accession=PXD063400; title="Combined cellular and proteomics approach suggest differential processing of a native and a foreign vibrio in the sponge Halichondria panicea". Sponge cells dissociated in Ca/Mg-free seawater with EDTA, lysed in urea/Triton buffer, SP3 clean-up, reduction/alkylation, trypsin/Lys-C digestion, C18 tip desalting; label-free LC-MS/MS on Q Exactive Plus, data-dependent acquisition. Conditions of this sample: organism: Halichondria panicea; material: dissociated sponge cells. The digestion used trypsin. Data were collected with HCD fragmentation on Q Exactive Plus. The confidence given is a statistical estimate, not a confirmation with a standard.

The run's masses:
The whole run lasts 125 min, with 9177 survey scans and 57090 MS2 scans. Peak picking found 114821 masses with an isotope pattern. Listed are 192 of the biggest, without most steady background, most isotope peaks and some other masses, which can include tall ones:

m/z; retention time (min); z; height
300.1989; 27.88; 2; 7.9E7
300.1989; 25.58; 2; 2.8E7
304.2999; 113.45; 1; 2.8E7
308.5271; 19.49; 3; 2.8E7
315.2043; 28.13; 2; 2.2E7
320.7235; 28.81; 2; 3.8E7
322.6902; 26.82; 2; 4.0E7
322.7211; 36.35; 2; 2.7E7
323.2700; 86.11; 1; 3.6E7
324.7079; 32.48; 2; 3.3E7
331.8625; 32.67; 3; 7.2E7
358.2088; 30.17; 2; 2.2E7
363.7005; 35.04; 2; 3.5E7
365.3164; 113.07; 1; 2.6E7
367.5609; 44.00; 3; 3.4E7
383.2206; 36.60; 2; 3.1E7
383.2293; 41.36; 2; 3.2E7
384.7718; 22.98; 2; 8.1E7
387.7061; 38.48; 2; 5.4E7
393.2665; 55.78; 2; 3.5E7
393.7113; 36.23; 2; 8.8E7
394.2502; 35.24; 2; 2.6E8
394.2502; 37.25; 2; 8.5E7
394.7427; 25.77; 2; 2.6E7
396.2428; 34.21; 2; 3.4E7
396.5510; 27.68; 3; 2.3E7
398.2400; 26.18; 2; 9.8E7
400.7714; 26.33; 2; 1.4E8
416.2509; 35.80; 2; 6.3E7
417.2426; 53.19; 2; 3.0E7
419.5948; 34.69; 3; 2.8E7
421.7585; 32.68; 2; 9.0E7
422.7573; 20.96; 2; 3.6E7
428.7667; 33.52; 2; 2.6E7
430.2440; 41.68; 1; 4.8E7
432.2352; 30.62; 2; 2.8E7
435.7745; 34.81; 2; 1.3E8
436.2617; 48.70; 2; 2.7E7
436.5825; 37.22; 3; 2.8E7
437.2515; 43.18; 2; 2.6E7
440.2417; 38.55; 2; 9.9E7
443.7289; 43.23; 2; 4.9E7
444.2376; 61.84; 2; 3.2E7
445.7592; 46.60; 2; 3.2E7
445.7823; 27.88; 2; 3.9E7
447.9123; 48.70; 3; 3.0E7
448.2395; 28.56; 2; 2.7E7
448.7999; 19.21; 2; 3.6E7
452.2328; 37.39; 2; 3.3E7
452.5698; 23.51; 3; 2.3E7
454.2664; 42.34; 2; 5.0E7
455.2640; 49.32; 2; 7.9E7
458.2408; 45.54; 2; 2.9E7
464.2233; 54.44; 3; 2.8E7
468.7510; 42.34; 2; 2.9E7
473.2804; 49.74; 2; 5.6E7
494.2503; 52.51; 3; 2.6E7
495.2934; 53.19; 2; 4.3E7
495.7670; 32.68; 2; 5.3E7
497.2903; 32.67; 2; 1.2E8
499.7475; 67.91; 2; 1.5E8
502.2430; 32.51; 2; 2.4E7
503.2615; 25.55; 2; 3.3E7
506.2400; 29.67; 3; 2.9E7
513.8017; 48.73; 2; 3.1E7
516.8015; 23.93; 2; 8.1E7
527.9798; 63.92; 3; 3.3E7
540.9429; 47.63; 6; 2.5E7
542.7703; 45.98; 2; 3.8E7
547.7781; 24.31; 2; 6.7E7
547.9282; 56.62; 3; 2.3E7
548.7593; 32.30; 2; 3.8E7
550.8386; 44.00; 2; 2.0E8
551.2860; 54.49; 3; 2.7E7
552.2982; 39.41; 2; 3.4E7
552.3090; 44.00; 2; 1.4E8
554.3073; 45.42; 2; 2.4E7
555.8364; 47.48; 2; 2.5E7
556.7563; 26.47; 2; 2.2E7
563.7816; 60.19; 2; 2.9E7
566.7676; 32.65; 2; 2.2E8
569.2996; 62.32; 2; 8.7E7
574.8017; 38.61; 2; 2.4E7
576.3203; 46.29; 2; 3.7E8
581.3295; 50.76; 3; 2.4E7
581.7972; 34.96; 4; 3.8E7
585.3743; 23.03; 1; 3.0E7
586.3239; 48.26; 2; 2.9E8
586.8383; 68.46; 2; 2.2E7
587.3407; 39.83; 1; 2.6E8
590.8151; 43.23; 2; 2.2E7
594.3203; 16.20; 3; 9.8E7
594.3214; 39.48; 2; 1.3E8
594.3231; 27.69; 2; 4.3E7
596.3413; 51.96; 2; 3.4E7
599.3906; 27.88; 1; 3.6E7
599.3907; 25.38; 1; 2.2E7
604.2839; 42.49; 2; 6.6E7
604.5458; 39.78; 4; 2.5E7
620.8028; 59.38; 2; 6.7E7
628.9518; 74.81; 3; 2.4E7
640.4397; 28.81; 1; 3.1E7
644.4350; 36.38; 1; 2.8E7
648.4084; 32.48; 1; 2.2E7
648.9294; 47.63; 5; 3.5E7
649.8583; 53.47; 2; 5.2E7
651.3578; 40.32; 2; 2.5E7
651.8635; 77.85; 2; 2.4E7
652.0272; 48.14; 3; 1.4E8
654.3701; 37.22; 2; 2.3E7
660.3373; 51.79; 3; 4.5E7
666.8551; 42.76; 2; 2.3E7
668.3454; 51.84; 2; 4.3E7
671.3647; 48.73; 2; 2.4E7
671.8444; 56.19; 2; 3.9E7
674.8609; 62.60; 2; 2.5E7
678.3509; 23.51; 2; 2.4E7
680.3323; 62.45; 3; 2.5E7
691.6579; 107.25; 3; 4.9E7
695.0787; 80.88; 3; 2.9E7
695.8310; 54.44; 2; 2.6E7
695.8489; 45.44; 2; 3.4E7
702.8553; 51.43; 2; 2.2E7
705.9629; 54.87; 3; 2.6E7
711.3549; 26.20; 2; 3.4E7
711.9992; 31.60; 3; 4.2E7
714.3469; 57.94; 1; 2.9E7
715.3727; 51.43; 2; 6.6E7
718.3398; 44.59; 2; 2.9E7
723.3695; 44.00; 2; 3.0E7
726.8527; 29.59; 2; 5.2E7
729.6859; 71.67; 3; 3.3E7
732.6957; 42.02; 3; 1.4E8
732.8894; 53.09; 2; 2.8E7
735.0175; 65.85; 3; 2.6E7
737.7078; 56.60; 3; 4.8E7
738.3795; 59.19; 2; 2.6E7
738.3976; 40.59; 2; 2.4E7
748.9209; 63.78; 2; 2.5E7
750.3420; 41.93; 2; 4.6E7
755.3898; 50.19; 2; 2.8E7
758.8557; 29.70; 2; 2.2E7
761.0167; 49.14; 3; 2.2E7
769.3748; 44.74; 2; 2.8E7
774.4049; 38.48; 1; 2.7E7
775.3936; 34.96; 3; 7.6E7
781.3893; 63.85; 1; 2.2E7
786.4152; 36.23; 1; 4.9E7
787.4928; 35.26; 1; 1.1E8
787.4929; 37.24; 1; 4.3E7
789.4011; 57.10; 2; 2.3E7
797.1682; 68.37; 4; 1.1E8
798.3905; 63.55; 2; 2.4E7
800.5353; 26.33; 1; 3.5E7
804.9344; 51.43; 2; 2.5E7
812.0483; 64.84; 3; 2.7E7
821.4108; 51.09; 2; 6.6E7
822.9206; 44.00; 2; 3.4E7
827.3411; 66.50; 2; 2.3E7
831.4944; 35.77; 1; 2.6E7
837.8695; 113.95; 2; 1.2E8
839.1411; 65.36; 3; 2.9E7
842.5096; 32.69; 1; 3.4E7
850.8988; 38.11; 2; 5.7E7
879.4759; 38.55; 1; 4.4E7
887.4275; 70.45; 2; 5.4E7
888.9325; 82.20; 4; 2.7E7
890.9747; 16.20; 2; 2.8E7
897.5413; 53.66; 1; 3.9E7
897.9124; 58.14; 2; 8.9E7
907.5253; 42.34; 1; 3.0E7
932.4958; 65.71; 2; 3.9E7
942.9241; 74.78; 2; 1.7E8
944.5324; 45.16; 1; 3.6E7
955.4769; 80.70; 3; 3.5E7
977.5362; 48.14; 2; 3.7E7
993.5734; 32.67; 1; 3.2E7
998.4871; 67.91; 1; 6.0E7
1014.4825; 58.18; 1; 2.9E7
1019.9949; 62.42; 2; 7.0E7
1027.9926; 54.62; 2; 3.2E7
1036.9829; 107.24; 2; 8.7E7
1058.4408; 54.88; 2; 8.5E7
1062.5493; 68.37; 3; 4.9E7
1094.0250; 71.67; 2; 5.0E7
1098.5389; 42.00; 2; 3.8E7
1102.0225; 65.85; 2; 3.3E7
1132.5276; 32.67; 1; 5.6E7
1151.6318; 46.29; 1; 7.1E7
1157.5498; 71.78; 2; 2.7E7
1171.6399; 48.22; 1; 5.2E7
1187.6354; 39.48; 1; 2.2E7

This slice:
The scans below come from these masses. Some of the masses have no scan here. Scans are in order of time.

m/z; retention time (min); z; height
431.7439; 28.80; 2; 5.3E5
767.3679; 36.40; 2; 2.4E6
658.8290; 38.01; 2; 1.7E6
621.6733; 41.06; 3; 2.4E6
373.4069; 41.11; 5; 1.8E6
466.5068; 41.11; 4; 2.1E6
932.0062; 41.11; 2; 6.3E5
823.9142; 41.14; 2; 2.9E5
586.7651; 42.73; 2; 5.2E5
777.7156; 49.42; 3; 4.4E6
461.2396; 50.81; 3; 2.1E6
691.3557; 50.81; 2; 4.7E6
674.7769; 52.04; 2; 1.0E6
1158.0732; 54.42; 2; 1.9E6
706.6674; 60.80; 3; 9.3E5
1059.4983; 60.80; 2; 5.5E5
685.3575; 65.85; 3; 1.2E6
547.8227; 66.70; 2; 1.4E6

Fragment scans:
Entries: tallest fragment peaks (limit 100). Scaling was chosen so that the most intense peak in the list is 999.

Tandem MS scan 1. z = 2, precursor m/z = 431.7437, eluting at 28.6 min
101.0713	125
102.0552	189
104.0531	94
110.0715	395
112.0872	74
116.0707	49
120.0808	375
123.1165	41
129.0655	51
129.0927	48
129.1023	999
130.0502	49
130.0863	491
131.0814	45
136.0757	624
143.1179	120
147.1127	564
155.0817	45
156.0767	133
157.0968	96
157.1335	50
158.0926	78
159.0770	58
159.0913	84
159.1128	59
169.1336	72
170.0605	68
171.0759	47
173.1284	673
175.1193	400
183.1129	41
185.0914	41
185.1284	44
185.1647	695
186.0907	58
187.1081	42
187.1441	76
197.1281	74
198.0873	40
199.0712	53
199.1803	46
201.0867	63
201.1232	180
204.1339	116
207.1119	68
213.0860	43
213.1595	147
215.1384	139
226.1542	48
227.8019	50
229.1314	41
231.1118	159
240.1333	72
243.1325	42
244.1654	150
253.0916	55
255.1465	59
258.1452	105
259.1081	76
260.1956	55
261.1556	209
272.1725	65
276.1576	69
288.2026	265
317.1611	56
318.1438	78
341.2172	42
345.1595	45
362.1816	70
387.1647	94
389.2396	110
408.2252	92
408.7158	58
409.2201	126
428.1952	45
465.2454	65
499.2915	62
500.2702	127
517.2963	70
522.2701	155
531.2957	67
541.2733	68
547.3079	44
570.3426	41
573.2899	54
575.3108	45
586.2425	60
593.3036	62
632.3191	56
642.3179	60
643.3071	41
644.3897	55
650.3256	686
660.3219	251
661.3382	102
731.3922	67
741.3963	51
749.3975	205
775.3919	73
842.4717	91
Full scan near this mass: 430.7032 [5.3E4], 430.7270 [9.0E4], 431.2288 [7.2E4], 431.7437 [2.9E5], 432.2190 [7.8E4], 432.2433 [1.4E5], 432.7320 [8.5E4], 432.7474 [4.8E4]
Best hit: LVGAGGFGGK, probability 99%
Assignments: 147.11 = y1, 204.13 = y2, 261.16 = y3, 408.23 = y4, 465.25 = y5, 522.27 = y6, 593.30 = y7, 650.33 = y8, 749.40 = y9, 213.16 = b2, 341.22 = b4, 129.10 = y1-H2O, 130.09 = y1-NH3, 187.11 = y2-NH3, 185.16 = a2, 120.08 = immonium F

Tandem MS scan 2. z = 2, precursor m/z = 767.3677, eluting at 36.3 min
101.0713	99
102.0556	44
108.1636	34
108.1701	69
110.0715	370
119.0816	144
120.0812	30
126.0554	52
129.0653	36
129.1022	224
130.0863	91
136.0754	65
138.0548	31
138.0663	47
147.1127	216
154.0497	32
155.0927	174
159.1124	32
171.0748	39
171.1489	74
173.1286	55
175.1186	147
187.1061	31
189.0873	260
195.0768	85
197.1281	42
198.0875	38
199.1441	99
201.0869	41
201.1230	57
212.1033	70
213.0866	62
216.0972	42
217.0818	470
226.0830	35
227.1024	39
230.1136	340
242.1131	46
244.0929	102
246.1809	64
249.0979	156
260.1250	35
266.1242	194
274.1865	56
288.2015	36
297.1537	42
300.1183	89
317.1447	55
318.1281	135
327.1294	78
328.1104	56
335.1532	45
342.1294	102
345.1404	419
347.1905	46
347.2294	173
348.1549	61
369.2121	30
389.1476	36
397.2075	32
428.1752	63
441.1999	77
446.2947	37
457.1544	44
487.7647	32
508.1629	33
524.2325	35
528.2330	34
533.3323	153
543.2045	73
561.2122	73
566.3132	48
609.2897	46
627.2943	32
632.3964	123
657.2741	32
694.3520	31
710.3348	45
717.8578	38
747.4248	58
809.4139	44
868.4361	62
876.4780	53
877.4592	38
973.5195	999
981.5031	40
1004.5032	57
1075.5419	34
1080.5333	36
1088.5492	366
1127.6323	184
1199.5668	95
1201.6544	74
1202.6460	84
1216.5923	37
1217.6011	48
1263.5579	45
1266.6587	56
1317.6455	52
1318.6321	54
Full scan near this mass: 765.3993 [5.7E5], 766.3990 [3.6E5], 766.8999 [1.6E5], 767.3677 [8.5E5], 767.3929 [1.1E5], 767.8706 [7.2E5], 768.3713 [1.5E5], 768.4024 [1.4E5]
Best hit: SETQDPDDISVTVK, probability 99%
Assignments: 147.11 = y1, 246.18 = y2, 347.23 = y3, 446.29 = y4, 533.33 = y5, 876.48 = y8, 973.52 = y9, 1088.55 = y10, 1216.59 = y11, 1317.65 = y12, 217.08 = b2, 318.13 = b3, 561.21 = b5, 129.10 = y1-H2O, 130.09 = y1-NH3, 1199.57 = y11-NH3, 300.12 = b3-H2O, 428.18 = b4-H2O, 543.20 = b5-H2O, 189.09 = a2, 327.13 = internal-TQD-H2O, 345.14 = internal-TQD, 441.20 = internal-PDDI, 528.23 = internal-PDDIS, 627.29 = internal-PDDISV, 101.07 = immonium Q, 102.06 = immonium E, 1217.60 = y11 iso1

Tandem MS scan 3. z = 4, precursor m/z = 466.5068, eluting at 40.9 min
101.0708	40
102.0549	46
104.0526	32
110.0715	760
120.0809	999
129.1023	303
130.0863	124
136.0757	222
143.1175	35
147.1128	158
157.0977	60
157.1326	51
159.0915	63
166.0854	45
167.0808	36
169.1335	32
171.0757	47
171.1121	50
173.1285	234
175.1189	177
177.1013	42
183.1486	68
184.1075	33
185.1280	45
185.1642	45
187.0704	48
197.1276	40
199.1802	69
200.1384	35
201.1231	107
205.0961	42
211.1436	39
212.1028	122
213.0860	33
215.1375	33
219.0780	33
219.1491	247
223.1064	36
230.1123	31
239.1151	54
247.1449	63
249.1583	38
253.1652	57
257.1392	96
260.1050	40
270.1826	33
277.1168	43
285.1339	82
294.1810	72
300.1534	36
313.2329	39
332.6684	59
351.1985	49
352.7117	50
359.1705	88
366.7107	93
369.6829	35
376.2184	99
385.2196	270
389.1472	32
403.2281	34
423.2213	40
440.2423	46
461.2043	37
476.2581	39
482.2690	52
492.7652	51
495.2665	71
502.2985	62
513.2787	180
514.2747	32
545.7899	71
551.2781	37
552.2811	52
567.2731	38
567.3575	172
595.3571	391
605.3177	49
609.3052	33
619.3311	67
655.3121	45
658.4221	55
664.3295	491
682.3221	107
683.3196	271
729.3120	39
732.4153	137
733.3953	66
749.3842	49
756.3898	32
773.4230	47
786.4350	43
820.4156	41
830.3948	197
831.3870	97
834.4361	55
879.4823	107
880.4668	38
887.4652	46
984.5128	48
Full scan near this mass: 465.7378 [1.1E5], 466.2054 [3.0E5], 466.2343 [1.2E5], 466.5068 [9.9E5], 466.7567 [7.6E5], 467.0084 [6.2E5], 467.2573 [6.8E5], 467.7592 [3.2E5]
Best hit: IRDPIHFPNFIHTQK, probability 99%
Assignments: 147.11 = y1, 376.22 = y3, 513.28 = y4, 257.14 = y4++, 773.42 = y6, 887.47 = y7, 984.51 = y8, 492.77 = y8++, 385.22 = b3, 482.27 = b4, 595.36 = b5, 732.42 = b6, 366.71 = b6++, 879.48 = b7, 440.24 = b7++, 545.79 = b9++, 619.33 = b10++, 129.10 = y1-H2O, 130.09 = y1-NH3, 495.27 = y4-H2O, 756.39 = y6-NH3, 253.17 = b2-NH3, 184.11 = b3-H2O++, 567.36 = a5, 183.15 = internal-PI-CO, 211.14 = internal-PI, 212.10 = internal-PN, 213.09 = internal-DP, 230.11 = internal-TQ, 239.12 = internal-HT, 285.13 = internal-HF, 359.17 = internal-FPN, 101.07 = immonium Q, 110.07 = immonium H, 120.08 = immonium F

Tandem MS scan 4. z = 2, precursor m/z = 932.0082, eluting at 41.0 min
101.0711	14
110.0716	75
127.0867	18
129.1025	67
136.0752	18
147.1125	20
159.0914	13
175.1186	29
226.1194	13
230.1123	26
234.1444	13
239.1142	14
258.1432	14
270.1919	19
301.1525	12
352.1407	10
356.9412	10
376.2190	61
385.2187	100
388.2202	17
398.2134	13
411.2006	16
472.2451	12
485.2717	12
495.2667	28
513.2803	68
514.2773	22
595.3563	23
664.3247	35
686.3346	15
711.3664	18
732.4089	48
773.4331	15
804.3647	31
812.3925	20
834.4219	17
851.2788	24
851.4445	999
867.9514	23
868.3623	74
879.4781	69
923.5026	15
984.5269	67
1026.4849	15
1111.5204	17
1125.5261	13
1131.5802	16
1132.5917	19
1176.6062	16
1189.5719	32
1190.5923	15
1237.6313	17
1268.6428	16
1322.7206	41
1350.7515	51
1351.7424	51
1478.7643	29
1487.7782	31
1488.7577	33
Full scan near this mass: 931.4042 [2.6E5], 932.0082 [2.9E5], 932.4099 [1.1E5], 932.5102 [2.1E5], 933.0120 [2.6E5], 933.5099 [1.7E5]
The same neutral mass as scan 3, at another charge and at about the same time. Shared peaks include scan 3's b5, b6, b7, y1, y3, y4, y6 and y8.
Best hit: IRDPIHFPNFIHTQK, probability 99%
Assignments: 147.11 = y1, 376.22 = y3, 513.28 = y4, 773.43 = y6, 984.53 = y8, 1131.58 = y9, 1268.64 = y10, 1478.76 = y12, 270.19 = b2, 385.22 = b3, 595.36 = b5, 732.41 = b6, 879.48 = b7, 1237.63 = b10, 1350.75 = b11, 1487.78 = b12, 129.10 = y1-H2O, 258.14 = y2-NH3, 495.27 = y4-H2O, 923.50 = prec-NH3++, 101.07 = immonium Q, 110.07 = immonium H, 1132.59 = y9 iso1

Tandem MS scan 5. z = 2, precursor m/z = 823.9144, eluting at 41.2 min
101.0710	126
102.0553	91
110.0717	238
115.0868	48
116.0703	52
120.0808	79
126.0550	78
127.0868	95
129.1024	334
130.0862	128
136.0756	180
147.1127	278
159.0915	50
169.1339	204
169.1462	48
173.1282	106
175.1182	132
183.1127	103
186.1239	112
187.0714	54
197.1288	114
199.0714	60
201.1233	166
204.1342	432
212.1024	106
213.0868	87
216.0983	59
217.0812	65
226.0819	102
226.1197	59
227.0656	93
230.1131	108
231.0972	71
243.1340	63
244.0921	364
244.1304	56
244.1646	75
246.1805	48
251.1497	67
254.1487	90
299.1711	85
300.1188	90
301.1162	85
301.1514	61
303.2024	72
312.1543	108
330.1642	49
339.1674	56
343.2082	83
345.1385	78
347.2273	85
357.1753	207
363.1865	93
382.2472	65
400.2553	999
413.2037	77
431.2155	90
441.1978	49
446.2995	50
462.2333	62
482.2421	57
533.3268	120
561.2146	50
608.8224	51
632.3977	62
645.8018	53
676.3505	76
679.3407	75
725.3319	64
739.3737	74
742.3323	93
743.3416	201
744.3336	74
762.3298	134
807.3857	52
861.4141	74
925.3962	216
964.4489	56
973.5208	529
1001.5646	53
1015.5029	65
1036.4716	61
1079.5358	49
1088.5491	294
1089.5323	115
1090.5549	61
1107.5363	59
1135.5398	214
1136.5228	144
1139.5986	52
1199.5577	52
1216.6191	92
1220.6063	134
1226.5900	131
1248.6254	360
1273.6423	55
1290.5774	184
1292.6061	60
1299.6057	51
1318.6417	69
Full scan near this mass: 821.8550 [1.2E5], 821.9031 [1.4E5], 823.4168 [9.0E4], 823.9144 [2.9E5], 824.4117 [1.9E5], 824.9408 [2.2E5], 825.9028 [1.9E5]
Against scan 2, this peptide measures about 113.09 Da heavier. The peaks in common include scan 2's y1, y2, y3, y4, y5, y9, y10 and y11. Shifted by that mass: scan 2's b3 to 431.22 (b4 here).
Best hit: LSETQDPDDISVTVK, probability 99%
Assignments: 147.11 = y1, 246.18 = y2, 347.23 = y3, 446.30 = y4, 533.33 = y5, 973.52 = y9, 1088.55 = y10, 1216.62 = y11, 201.12 = b2, 330.16 = b3, 431.22 = b4, 129.10 = y1-H2O, 130.09 = y1-NH3, 1199.56 = y11-NH3, 183.11 = b2-H2O, 312.15 = b3-H2O, 413.20 = b4-H2O, 173.13 = a2, 345.14 = internal-TQD, 441.20 = internal-PDDI, 101.07 = immonium Q, 102.06 = immonium E

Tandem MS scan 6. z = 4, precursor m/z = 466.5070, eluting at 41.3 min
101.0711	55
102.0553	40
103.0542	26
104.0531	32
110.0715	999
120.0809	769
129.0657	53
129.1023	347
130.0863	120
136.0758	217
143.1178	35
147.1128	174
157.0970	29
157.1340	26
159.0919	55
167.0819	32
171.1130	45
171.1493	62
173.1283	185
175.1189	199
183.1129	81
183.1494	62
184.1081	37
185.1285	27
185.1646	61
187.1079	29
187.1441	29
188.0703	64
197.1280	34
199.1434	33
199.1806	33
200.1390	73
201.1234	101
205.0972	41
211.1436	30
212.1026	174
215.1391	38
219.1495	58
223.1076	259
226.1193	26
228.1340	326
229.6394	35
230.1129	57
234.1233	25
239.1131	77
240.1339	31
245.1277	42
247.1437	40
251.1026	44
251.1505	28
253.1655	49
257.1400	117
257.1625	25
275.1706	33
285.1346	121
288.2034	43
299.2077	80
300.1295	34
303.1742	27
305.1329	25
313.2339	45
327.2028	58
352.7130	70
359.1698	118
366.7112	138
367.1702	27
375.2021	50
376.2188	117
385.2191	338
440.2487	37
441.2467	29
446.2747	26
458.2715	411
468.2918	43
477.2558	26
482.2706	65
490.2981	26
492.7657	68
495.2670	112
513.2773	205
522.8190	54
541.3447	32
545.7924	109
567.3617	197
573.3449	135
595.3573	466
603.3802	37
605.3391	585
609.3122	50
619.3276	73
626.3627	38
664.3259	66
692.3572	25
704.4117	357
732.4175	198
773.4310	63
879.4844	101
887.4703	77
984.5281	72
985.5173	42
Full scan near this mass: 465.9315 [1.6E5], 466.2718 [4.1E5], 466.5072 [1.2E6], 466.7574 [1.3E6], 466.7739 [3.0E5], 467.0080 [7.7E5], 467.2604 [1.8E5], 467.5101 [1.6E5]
Same precursor as scan 3 and at about the same time. The peaks in common include that scan's y1, y3, y4, y4++, y6, y7, y8 and y8++.
Best hit: IRDPIHFPNFIHTQK, probability 99%
Assignments: 147.11 = y1, 275.17 = y2, 376.22 = y3, 513.28 = y4, 257.14 = y4++, 626.36 = y5, 773.43 = y6, 887.47 = y7, 984.53 = y8, 492.77 = y8++, 385.22 = b3, 482.27 = b4, 595.36 = b5, 732.42 = b6, 366.71 = b6++, 879.48 = b7, 440.25 = b7++, 545.79 = b9++, 619.33 = b10++, 129.10 = y1-H2O, 130.09 = y1-NH3, 257.16 = y2-H2O, 495.27 = y4-H2O, 253.17 = b2-NH3, 184.11 = b3-H2O++, 567.36 = a5, 183.15 = internal-PI-CO, 211.14 = internal-PI, 212.10 = internal-PN, 230.11 = internal-TQ, 239.11 = internal-HT, 245.13 = internal-FP, 251.15 = internal-IH, 285.13 = internal-HF, 359.17 = internal-FPN, 367.17 = internal-HTQ, 375.20 = internal-NFI, 609.31 = internal-PNFIH, 101.07 = immonium Q, 110.07 = immonium H, 120.08 = immonium F

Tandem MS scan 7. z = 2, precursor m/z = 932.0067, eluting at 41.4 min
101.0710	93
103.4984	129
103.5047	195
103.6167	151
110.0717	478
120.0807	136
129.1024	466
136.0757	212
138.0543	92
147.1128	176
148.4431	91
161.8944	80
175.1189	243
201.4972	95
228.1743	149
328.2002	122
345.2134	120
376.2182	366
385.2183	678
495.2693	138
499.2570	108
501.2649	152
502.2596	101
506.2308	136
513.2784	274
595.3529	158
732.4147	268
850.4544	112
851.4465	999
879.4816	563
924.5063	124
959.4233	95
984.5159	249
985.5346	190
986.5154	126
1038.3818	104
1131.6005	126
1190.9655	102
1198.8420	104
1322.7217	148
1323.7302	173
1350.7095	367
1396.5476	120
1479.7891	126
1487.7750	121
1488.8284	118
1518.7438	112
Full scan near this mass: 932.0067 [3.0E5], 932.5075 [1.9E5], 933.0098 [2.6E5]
Same neutral mass as scan 6, in a different charge state and at about the same time. Recurring here: scan 6's b3, b5, b6, b7, y1, y3, y4 and y8.
Best hit: IRDPIHFPNFIHTQK, probability 99%
Assignments: 147.11 = y1, 376.22 = y3, 513.28 = y4, 984.52 = y8, 1131.60 = y9, 385.22 = b3, 595.35 = b5, 732.41 = b6, 879.48 = b7, 1350.71 = b11, 1487.78 = b12, 129.10 = y1-H2O, 495.27 = y4-H2O, 101.07 = immonium Q, 110.07 = immonium H, 120.08 = immonium F

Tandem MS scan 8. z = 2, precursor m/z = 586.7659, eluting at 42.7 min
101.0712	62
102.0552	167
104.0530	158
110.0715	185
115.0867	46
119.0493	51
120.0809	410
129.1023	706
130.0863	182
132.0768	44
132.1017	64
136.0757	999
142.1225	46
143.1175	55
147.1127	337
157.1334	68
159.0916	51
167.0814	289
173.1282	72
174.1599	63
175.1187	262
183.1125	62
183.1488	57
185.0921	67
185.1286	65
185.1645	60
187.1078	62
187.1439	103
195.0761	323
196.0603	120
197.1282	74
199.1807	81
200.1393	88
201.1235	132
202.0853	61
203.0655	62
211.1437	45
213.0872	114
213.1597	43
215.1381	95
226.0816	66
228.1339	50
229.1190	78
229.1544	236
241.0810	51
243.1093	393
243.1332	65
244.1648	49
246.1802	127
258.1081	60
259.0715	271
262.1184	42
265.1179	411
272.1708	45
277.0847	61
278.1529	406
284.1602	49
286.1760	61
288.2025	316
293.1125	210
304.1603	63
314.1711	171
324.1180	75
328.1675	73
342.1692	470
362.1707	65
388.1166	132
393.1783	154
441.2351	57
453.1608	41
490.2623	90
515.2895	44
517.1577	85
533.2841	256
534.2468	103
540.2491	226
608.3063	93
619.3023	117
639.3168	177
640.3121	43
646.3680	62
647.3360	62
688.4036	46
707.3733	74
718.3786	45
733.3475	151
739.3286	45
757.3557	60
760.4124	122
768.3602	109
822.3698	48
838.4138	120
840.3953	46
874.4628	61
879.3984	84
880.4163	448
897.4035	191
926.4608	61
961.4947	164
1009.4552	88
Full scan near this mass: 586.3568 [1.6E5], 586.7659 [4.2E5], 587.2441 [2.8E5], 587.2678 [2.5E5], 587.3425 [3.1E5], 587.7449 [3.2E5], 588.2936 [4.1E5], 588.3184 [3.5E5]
Best hit: YEFNESDLR, probability 99%
Assignments: 175.12 = y1, 288.20 = y2, 490.26 = y4, 619.30 = y5, 733.35 = y6, 880.42 = y7, 1009.46 = y8, 293.11 = b2, 265.12 = a2, 102.06 = immonium E, 120.08 = immonium F, 136.08 = immonium Y

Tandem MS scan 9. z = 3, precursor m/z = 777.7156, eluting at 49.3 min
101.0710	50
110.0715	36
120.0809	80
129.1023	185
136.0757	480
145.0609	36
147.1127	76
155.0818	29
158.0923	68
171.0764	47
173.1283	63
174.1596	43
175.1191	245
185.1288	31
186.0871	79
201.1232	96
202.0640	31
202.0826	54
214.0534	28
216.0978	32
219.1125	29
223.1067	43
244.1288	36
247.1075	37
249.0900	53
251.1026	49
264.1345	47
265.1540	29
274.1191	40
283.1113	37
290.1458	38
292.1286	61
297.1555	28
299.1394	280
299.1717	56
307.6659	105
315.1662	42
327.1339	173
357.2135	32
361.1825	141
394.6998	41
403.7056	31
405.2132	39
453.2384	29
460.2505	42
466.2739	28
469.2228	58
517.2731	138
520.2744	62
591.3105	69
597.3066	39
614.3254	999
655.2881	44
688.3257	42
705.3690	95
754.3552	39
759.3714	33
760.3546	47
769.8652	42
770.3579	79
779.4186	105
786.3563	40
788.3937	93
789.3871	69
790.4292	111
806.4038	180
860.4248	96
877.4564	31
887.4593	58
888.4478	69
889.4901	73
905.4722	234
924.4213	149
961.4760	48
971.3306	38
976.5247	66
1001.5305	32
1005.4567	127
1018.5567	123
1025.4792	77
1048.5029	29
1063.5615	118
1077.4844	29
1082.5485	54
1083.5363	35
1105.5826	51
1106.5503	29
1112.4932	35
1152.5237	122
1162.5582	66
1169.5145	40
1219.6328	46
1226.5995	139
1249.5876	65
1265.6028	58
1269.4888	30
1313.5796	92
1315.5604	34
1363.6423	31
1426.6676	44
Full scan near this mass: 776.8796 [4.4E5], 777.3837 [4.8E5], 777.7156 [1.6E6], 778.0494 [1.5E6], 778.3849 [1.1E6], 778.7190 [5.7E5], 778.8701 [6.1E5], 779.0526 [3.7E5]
Best hit: KDLYANTVLSGGSTM[Dioxidation]FPGVADR, probability 85%; alternatively anything else, probability 15%
Assignments: 175.12 = y1, 290.15 = y2, 361.18 = y3, 460.25 = y4, 517.27 = y5, 614.33 = y6, 307.67 = y6++, 924.42 = y8, 1025.48 = y9, 1112.49 = y10, 1169.51 = y11, 1313.58 = y13, 1426.67 = y14, 244.13 = b2, 357.21 = b3, 520.27 = b4, 591.31 = b5, 806.40 = b7, 403.71 = b7++, 905.47 = b8, 453.24 = b8++, 1018.56 = b9, 1105.58 = b10, 1219.63 = b12, 158.09 = y1-NH3, 688.33 = b6-NH3, 788.39 = b7-H2O, 394.70 = b7-H2O++, 887.46 = b8-H2O, 888.45 = b8-NH3, 1001.53 = b9-NH3, 145.06 = internal-SG, 155.08 = internal-PG, 173.13 = internal-TV-CO, 186.09 = internal-AN, 201.12 = internal-TV, 202.08 = internal-SGG, 216.10 = internal-NT, 297.16 = internal-NTV-H2O, 315.17 = internal-NTV, 120.08 = immonium F, 136.08 = immonium Y

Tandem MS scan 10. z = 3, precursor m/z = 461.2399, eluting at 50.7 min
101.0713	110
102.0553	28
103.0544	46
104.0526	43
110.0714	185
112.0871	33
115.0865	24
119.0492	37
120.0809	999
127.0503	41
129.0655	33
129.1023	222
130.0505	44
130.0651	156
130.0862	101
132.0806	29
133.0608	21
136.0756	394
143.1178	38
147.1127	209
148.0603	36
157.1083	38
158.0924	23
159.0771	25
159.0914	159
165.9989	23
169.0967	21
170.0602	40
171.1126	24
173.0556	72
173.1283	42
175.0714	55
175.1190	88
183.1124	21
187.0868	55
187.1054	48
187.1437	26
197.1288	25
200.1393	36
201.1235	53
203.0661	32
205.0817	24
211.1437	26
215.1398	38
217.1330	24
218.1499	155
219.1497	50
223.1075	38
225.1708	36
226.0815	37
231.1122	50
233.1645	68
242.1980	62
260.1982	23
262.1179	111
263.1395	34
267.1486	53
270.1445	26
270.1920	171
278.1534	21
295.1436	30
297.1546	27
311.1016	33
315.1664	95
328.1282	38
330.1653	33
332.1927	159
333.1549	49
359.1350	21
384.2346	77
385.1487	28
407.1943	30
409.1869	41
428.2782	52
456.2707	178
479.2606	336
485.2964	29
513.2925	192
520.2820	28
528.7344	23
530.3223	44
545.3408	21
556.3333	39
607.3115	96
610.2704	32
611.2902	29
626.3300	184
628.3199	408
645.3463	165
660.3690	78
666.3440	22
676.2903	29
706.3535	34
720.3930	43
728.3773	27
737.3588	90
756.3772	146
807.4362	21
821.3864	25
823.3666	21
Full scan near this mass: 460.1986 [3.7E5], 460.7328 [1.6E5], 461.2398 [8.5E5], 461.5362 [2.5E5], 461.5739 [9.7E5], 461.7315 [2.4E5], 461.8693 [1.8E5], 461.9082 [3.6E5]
Best hit: RLWGENFFNAK, probability 99%
Assignments: 147.11 = y1, 218.15 = y2, 332.19 = y3, 479.26 = y4, 626.33 = y5, 270.19 = b2, 456.27 = b3, 513.29 = b4, 756.38 = b6, 129.10 = y1-H2O, 130.09 = y1-NH3, 200.14 = y2-H2O, 201.12 = y2-NH3, 315.17 = y3-NH3, 242.20 = a2, 428.28 = a3, 485.30 = a4, 262.12 = internal-NF, 267.15 = internal-FF-CO, 295.14 = internal-FF, 333.15 = internal-FNA, 409.19 = internal-NFF, 102.06 = immonium E, 112.09 = immonium R-NH3, 120.08 = immonium F, 159.09 = immonium W

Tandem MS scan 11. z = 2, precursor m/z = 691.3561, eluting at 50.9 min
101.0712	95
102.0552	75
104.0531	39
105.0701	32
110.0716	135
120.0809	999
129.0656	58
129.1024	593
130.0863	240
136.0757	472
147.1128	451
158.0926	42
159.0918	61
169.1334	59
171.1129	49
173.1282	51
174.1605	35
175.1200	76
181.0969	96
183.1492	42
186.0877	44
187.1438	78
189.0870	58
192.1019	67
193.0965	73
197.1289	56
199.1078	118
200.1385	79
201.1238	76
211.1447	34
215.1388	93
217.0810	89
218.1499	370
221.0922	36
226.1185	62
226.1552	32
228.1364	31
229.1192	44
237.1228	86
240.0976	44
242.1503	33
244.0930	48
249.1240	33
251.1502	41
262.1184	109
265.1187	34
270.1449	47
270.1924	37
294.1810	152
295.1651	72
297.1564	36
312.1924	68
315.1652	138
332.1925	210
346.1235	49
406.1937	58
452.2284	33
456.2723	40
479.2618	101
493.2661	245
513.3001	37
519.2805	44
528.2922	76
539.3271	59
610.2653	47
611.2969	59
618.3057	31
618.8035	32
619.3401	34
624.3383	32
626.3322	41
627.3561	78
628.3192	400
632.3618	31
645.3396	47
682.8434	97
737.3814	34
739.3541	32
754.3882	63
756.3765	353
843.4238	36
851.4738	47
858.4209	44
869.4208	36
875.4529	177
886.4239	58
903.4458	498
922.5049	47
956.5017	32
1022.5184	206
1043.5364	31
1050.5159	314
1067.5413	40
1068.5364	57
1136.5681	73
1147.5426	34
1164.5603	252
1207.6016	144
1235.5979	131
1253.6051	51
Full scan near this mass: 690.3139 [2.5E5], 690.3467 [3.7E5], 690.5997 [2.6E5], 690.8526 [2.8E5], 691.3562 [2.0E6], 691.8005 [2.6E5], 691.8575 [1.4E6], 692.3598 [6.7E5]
The same neutral mass as scan 10, at another charge and at about the same time. Shared peaks include scan 10's b2, b3, b6, y1, y2, y3, y4 and y5.
Best hit: RLWGENFFNAK, probability 99%
Assignments: 147.11 = y1, 218.15 = y2, 332.19 = y3, 479.26 = y4, 626.33 = y5, 869.42 = y7, 270.19 = b2, 456.27 = b3, 756.38 = b6, 903.45 = b7, 452.23 = b7++, 1050.52 = b8, 1164.56 = b9, 1235.60 = b10, 618.31 = b10++, 129.10 = y1-H2O, 130.09 = y1-NH3, 200.14 = y2-H2O, 201.12 = y2-NH3, 315.17 = y3-NH3, 1207.60 = y10-H2O, 739.35 = b6-NH3, 886.42 = b7-NH3, 1147.54 = b9-NH3, 875.45 = a7, 1022.52 = a8, 1136.57 = a9, 682.84 = prec-NH3++, 158.09 = internal-NA-CO, 186.09 = internal-NA, 244.09 = internal-EN, 262.12 = internal-NF, 102.06 = immonium E, 120.08 = immonium F, 159.09 = immonium W, 618.80 = b10++ iso1

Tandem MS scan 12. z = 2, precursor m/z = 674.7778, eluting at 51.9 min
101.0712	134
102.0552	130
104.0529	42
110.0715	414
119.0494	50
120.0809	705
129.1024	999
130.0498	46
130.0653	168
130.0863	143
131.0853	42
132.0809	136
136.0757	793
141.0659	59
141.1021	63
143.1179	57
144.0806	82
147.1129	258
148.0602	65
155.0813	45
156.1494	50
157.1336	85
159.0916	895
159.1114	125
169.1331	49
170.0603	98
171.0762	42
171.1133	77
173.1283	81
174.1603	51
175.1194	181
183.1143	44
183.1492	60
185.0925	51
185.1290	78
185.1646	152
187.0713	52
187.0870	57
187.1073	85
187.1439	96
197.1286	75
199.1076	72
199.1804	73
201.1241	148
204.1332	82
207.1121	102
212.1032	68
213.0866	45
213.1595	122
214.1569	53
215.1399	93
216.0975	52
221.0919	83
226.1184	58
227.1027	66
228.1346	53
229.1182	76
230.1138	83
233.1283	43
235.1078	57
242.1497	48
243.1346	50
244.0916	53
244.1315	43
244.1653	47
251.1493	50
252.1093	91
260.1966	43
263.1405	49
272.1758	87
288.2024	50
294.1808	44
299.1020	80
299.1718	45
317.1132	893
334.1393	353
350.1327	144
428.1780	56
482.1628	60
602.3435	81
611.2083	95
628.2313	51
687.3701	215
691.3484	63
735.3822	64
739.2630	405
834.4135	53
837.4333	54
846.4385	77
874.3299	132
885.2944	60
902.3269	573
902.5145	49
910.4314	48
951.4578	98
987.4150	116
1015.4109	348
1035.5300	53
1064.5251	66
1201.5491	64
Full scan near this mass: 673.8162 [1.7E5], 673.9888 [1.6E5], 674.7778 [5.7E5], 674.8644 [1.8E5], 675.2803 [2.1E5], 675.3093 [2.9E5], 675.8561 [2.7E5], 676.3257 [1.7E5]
Best hit: HNDDEQYIWE, probability 99%
Assignments: 148.06 = y1, 334.14 = y2, 252.11 = b2, 482.16 = b4, 611.21 = b5, 739.26 = b6, 902.33 = b7, 1015.41 = b8, 130.05 = y1-H2O, 885.29 = b7-NH3, 874.33 = a7, 987.42 = a8, 101.07 = immonium Q, 102.06 = immonium E, 110.07 = immonium H, 136.08 = immonium Y, 159.09 = immonium W

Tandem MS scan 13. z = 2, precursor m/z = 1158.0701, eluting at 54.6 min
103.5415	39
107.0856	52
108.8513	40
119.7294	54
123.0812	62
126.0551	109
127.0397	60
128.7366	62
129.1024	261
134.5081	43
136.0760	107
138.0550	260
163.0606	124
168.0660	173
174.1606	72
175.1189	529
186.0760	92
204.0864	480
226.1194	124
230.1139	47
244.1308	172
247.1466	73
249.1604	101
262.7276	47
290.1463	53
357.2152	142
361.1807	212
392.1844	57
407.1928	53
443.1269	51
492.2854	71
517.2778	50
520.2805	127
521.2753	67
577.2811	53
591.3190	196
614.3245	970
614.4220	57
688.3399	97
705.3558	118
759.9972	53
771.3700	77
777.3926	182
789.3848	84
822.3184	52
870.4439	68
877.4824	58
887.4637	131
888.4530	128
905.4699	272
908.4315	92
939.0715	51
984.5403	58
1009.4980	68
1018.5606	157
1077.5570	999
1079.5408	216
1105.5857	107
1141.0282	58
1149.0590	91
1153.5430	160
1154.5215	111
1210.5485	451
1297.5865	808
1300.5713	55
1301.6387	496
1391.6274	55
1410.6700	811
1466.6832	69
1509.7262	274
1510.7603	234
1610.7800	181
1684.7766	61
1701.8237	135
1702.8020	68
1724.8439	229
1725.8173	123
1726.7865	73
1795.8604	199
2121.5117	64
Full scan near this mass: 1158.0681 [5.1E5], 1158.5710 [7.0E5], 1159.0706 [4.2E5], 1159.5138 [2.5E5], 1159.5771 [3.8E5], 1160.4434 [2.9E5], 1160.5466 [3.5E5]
Relative to scan 9, this peptide measures about 16.00 Da lighter. The peaks in common include scan 9's b8, b9, b10, y1, y2, y3, y5 and y6. Moved by the same mass: that scan's y8 to 908.43, y13 to 1297.59, y14 to 1410.67.
Best hit: KDLYANTVLSGGSTM[Oxidation]FPGVADR, probability 99%
Assignments: 175.12 = y1, 290.15 = y2, 361.18 = y3, 517.28 = y5, 614.32 = y6, 908.43 = y8, 1153.54 = y11, 1210.55 = y12, 1297.59 = y13, 1410.67 = y14, 1509.73 = y15, 1610.78 = y16, 1724.84 = y17, 1795.86 = y18, 244.13 = b2, 357.22 = b3, 520.28 = b4, 591.32 = b5, 705.36 = b6, 905.47 = b8, 1018.56 = b9, 1105.59 = b10, 1701.82 = b16, 226.12 = b2-H2O, 688.34 = b6-NH3, 789.38 = b7-NH3, 887.46 = b8-H2O, 888.45 = b8-NH3, 1684.78 = b16-NH3, 492.29 = a4, 877.48 = a8, 1149.06 = prec-H2O++, 392.18 = internal-DLY, 136.08 = immonium Y

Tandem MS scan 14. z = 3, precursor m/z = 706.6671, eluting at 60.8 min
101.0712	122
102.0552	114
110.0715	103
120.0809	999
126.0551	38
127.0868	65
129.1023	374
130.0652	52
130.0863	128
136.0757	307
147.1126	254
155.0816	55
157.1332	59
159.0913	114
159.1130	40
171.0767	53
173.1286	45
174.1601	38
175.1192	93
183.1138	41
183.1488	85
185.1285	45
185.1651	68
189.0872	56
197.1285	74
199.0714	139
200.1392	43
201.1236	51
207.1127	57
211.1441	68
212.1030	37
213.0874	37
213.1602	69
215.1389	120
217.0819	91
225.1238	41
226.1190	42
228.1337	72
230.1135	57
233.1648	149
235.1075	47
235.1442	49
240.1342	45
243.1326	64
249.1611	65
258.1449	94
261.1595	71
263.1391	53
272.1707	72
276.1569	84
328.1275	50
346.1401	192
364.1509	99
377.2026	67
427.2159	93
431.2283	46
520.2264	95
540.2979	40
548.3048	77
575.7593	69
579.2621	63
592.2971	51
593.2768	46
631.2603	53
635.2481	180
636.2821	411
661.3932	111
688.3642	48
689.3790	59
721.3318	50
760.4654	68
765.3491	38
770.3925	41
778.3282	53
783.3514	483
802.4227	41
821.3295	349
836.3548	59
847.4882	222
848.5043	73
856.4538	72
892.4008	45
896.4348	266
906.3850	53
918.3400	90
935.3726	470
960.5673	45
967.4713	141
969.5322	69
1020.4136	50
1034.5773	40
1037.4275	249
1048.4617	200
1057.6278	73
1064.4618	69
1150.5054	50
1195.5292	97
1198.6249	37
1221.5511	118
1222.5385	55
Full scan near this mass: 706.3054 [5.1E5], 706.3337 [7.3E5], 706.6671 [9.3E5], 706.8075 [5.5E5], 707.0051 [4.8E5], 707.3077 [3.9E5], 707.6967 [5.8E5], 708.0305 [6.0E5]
Best hit: KYDWQDSNLALFGSDTEK at M+1, probability 99%
Assignments: 147.11 = y1, 276.16 = y2, 377.20 = y3, 579.26 = y5, 636.28 = y6, 783.35 = y7, 896.43 = y8, 967.47 = y9, 593.28 = b4, 721.33 = b5, 836.35 = b6, 1037.43 = b8, 1150.51 = b9, 575.76 = b9++, 1221.55 = b10, 129.10 = y1-H2O, 130.09 = y1-NH3, 258.14 = y2-H2O, 1020.41 = b8-NH3, 101.07 = immonium Q, 102.06 = immonium E, 120.08 = immonium F, 136.08 = immonium Y, 159.09 = immonium W

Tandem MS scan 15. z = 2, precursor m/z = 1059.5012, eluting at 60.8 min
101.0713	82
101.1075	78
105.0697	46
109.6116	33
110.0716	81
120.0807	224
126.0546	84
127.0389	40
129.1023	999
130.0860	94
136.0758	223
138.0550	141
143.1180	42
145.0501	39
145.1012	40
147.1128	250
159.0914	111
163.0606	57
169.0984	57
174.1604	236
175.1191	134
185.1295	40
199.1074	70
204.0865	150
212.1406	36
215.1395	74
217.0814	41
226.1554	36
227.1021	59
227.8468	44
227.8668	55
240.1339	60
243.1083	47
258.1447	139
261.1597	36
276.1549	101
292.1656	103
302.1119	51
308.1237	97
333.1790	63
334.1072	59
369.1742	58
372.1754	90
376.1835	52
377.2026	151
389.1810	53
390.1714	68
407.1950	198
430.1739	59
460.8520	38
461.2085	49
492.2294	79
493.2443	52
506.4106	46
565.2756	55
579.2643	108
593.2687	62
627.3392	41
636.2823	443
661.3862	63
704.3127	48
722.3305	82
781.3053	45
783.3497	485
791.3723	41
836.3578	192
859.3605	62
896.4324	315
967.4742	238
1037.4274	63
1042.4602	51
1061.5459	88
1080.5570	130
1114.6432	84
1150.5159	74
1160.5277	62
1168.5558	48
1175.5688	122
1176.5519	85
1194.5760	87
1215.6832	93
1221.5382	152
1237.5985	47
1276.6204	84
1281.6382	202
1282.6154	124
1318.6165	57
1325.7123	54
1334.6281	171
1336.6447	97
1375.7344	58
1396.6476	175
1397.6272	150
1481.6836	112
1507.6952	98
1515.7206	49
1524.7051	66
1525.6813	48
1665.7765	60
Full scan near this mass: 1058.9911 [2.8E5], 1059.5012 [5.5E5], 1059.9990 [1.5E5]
Best hit: KYDWQDSNLALFGSDTEK at M+1, probability 99%
Assignments: 147.11 = y1, 276.15 = y2, 377.20 = y3, 492.23 = y4, 579.26 = y5, 636.28 = y6, 783.35 = y7, 896.43 = y8, 967.47 = y9, 1080.56 = y10, 1281.64 = y12, 1396.65 = y13, 1524.71 = y14, 292.17 = b2, 407.20 = b3, 593.27 = b4, 836.36 = b6, 1037.43 = b8, 1150.52 = b9, 1221.54 = b10, 1334.63 = b11, 1481.68 = b12, 129.10 = y1-H2O, 130.09 = y1-NH3, 258.14 = y2-H2O, 1507.70 = y14-NH3, 389.18 = b3-H2O, 390.17 = b3-NH3, 704.31 = b5-NH3, 101.11 = a1, 565.28 = a4, 185.13 = internal-LA, 217.08 = internal-DT, 261.16 = internal-LF, 302.11 = internal-DW, 430.17 = internal-DWQ, 101.07 = immonium Q, 120.08 = immonium F, 136.08 = immonium Y, 159.09 = immonium W

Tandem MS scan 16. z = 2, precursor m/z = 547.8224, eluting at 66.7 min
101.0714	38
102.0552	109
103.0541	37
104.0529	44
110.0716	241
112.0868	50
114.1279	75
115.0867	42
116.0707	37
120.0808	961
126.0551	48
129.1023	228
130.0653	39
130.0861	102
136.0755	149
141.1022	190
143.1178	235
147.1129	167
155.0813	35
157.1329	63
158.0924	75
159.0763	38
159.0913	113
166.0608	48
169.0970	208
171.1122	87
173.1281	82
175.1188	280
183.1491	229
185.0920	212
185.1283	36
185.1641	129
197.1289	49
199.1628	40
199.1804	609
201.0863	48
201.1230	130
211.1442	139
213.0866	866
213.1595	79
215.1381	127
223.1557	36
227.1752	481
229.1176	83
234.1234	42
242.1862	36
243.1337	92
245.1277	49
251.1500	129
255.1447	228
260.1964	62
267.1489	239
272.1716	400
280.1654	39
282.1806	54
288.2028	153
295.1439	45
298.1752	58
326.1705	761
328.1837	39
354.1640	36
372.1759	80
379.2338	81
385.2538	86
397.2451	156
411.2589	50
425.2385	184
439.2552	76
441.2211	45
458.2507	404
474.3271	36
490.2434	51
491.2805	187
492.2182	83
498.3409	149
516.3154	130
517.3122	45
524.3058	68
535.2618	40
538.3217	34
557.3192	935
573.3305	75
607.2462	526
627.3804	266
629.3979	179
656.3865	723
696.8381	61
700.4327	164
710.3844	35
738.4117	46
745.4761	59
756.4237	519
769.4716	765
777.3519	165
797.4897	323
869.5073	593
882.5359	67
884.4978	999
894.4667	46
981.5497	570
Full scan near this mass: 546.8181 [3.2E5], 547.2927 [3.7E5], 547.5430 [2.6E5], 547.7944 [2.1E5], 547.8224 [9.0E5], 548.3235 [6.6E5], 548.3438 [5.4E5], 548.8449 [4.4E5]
Best hit: IPDLVVWPR, probability 99%
Assignments: 175.12 = y1, 272.17 = y2, 458.25 = y3, 557.32 = y4, 656.39 = y5, 769.47 = y6, 884.50 = y7, 981.55 = y8, 491.28 = y8++, 211.14 = b2, 326.17 = b3, 439.26 = b4, 538.32 = b5, 158.09 = y1-NH3, 255.14 = y2-NH3, 441.22 = y3-NH3, 183.15 = a2, 298.18 = a3, 411.26 = a4, 328.18 = internal-DLV, 425.24 = internal-PDLV, 524.31 = internal-PDLVV, 710.38 = internal-PDLVVW, 112.09 = immonium R-NH3, 159.09 = immonium W

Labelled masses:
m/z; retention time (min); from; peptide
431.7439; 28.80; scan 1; LVGAGGFGGK
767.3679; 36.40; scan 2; SETQDPDDISVTVK
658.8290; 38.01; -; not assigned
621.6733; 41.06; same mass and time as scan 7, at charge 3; IRDPIHFPNFIHTQK
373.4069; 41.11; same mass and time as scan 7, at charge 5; IRDPIHFPNFIHTQK
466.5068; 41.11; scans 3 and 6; IRDPIHFPNFIHTQK
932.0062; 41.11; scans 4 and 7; IRDPIHFPNFIHTQK
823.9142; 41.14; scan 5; LSETQDPDDISVTVK
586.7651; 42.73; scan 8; YEFNESDLR
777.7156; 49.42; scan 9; KDLYANTVLSGGSTM[Dioxidation]FPGVADR
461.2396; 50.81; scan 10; RLWGENFFNAK
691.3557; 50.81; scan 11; RLWGENFFNAK
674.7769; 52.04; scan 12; HNDDEQYIWE
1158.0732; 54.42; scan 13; KDLYANTVLSGGSTM[Oxidation]FPGVADR
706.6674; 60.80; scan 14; KYDWQDSNLALFGSDTEK at M+1
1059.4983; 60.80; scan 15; KYDWQDSNLALFGSDTEK at M+1
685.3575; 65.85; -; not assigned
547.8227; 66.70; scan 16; IPDLVVWPR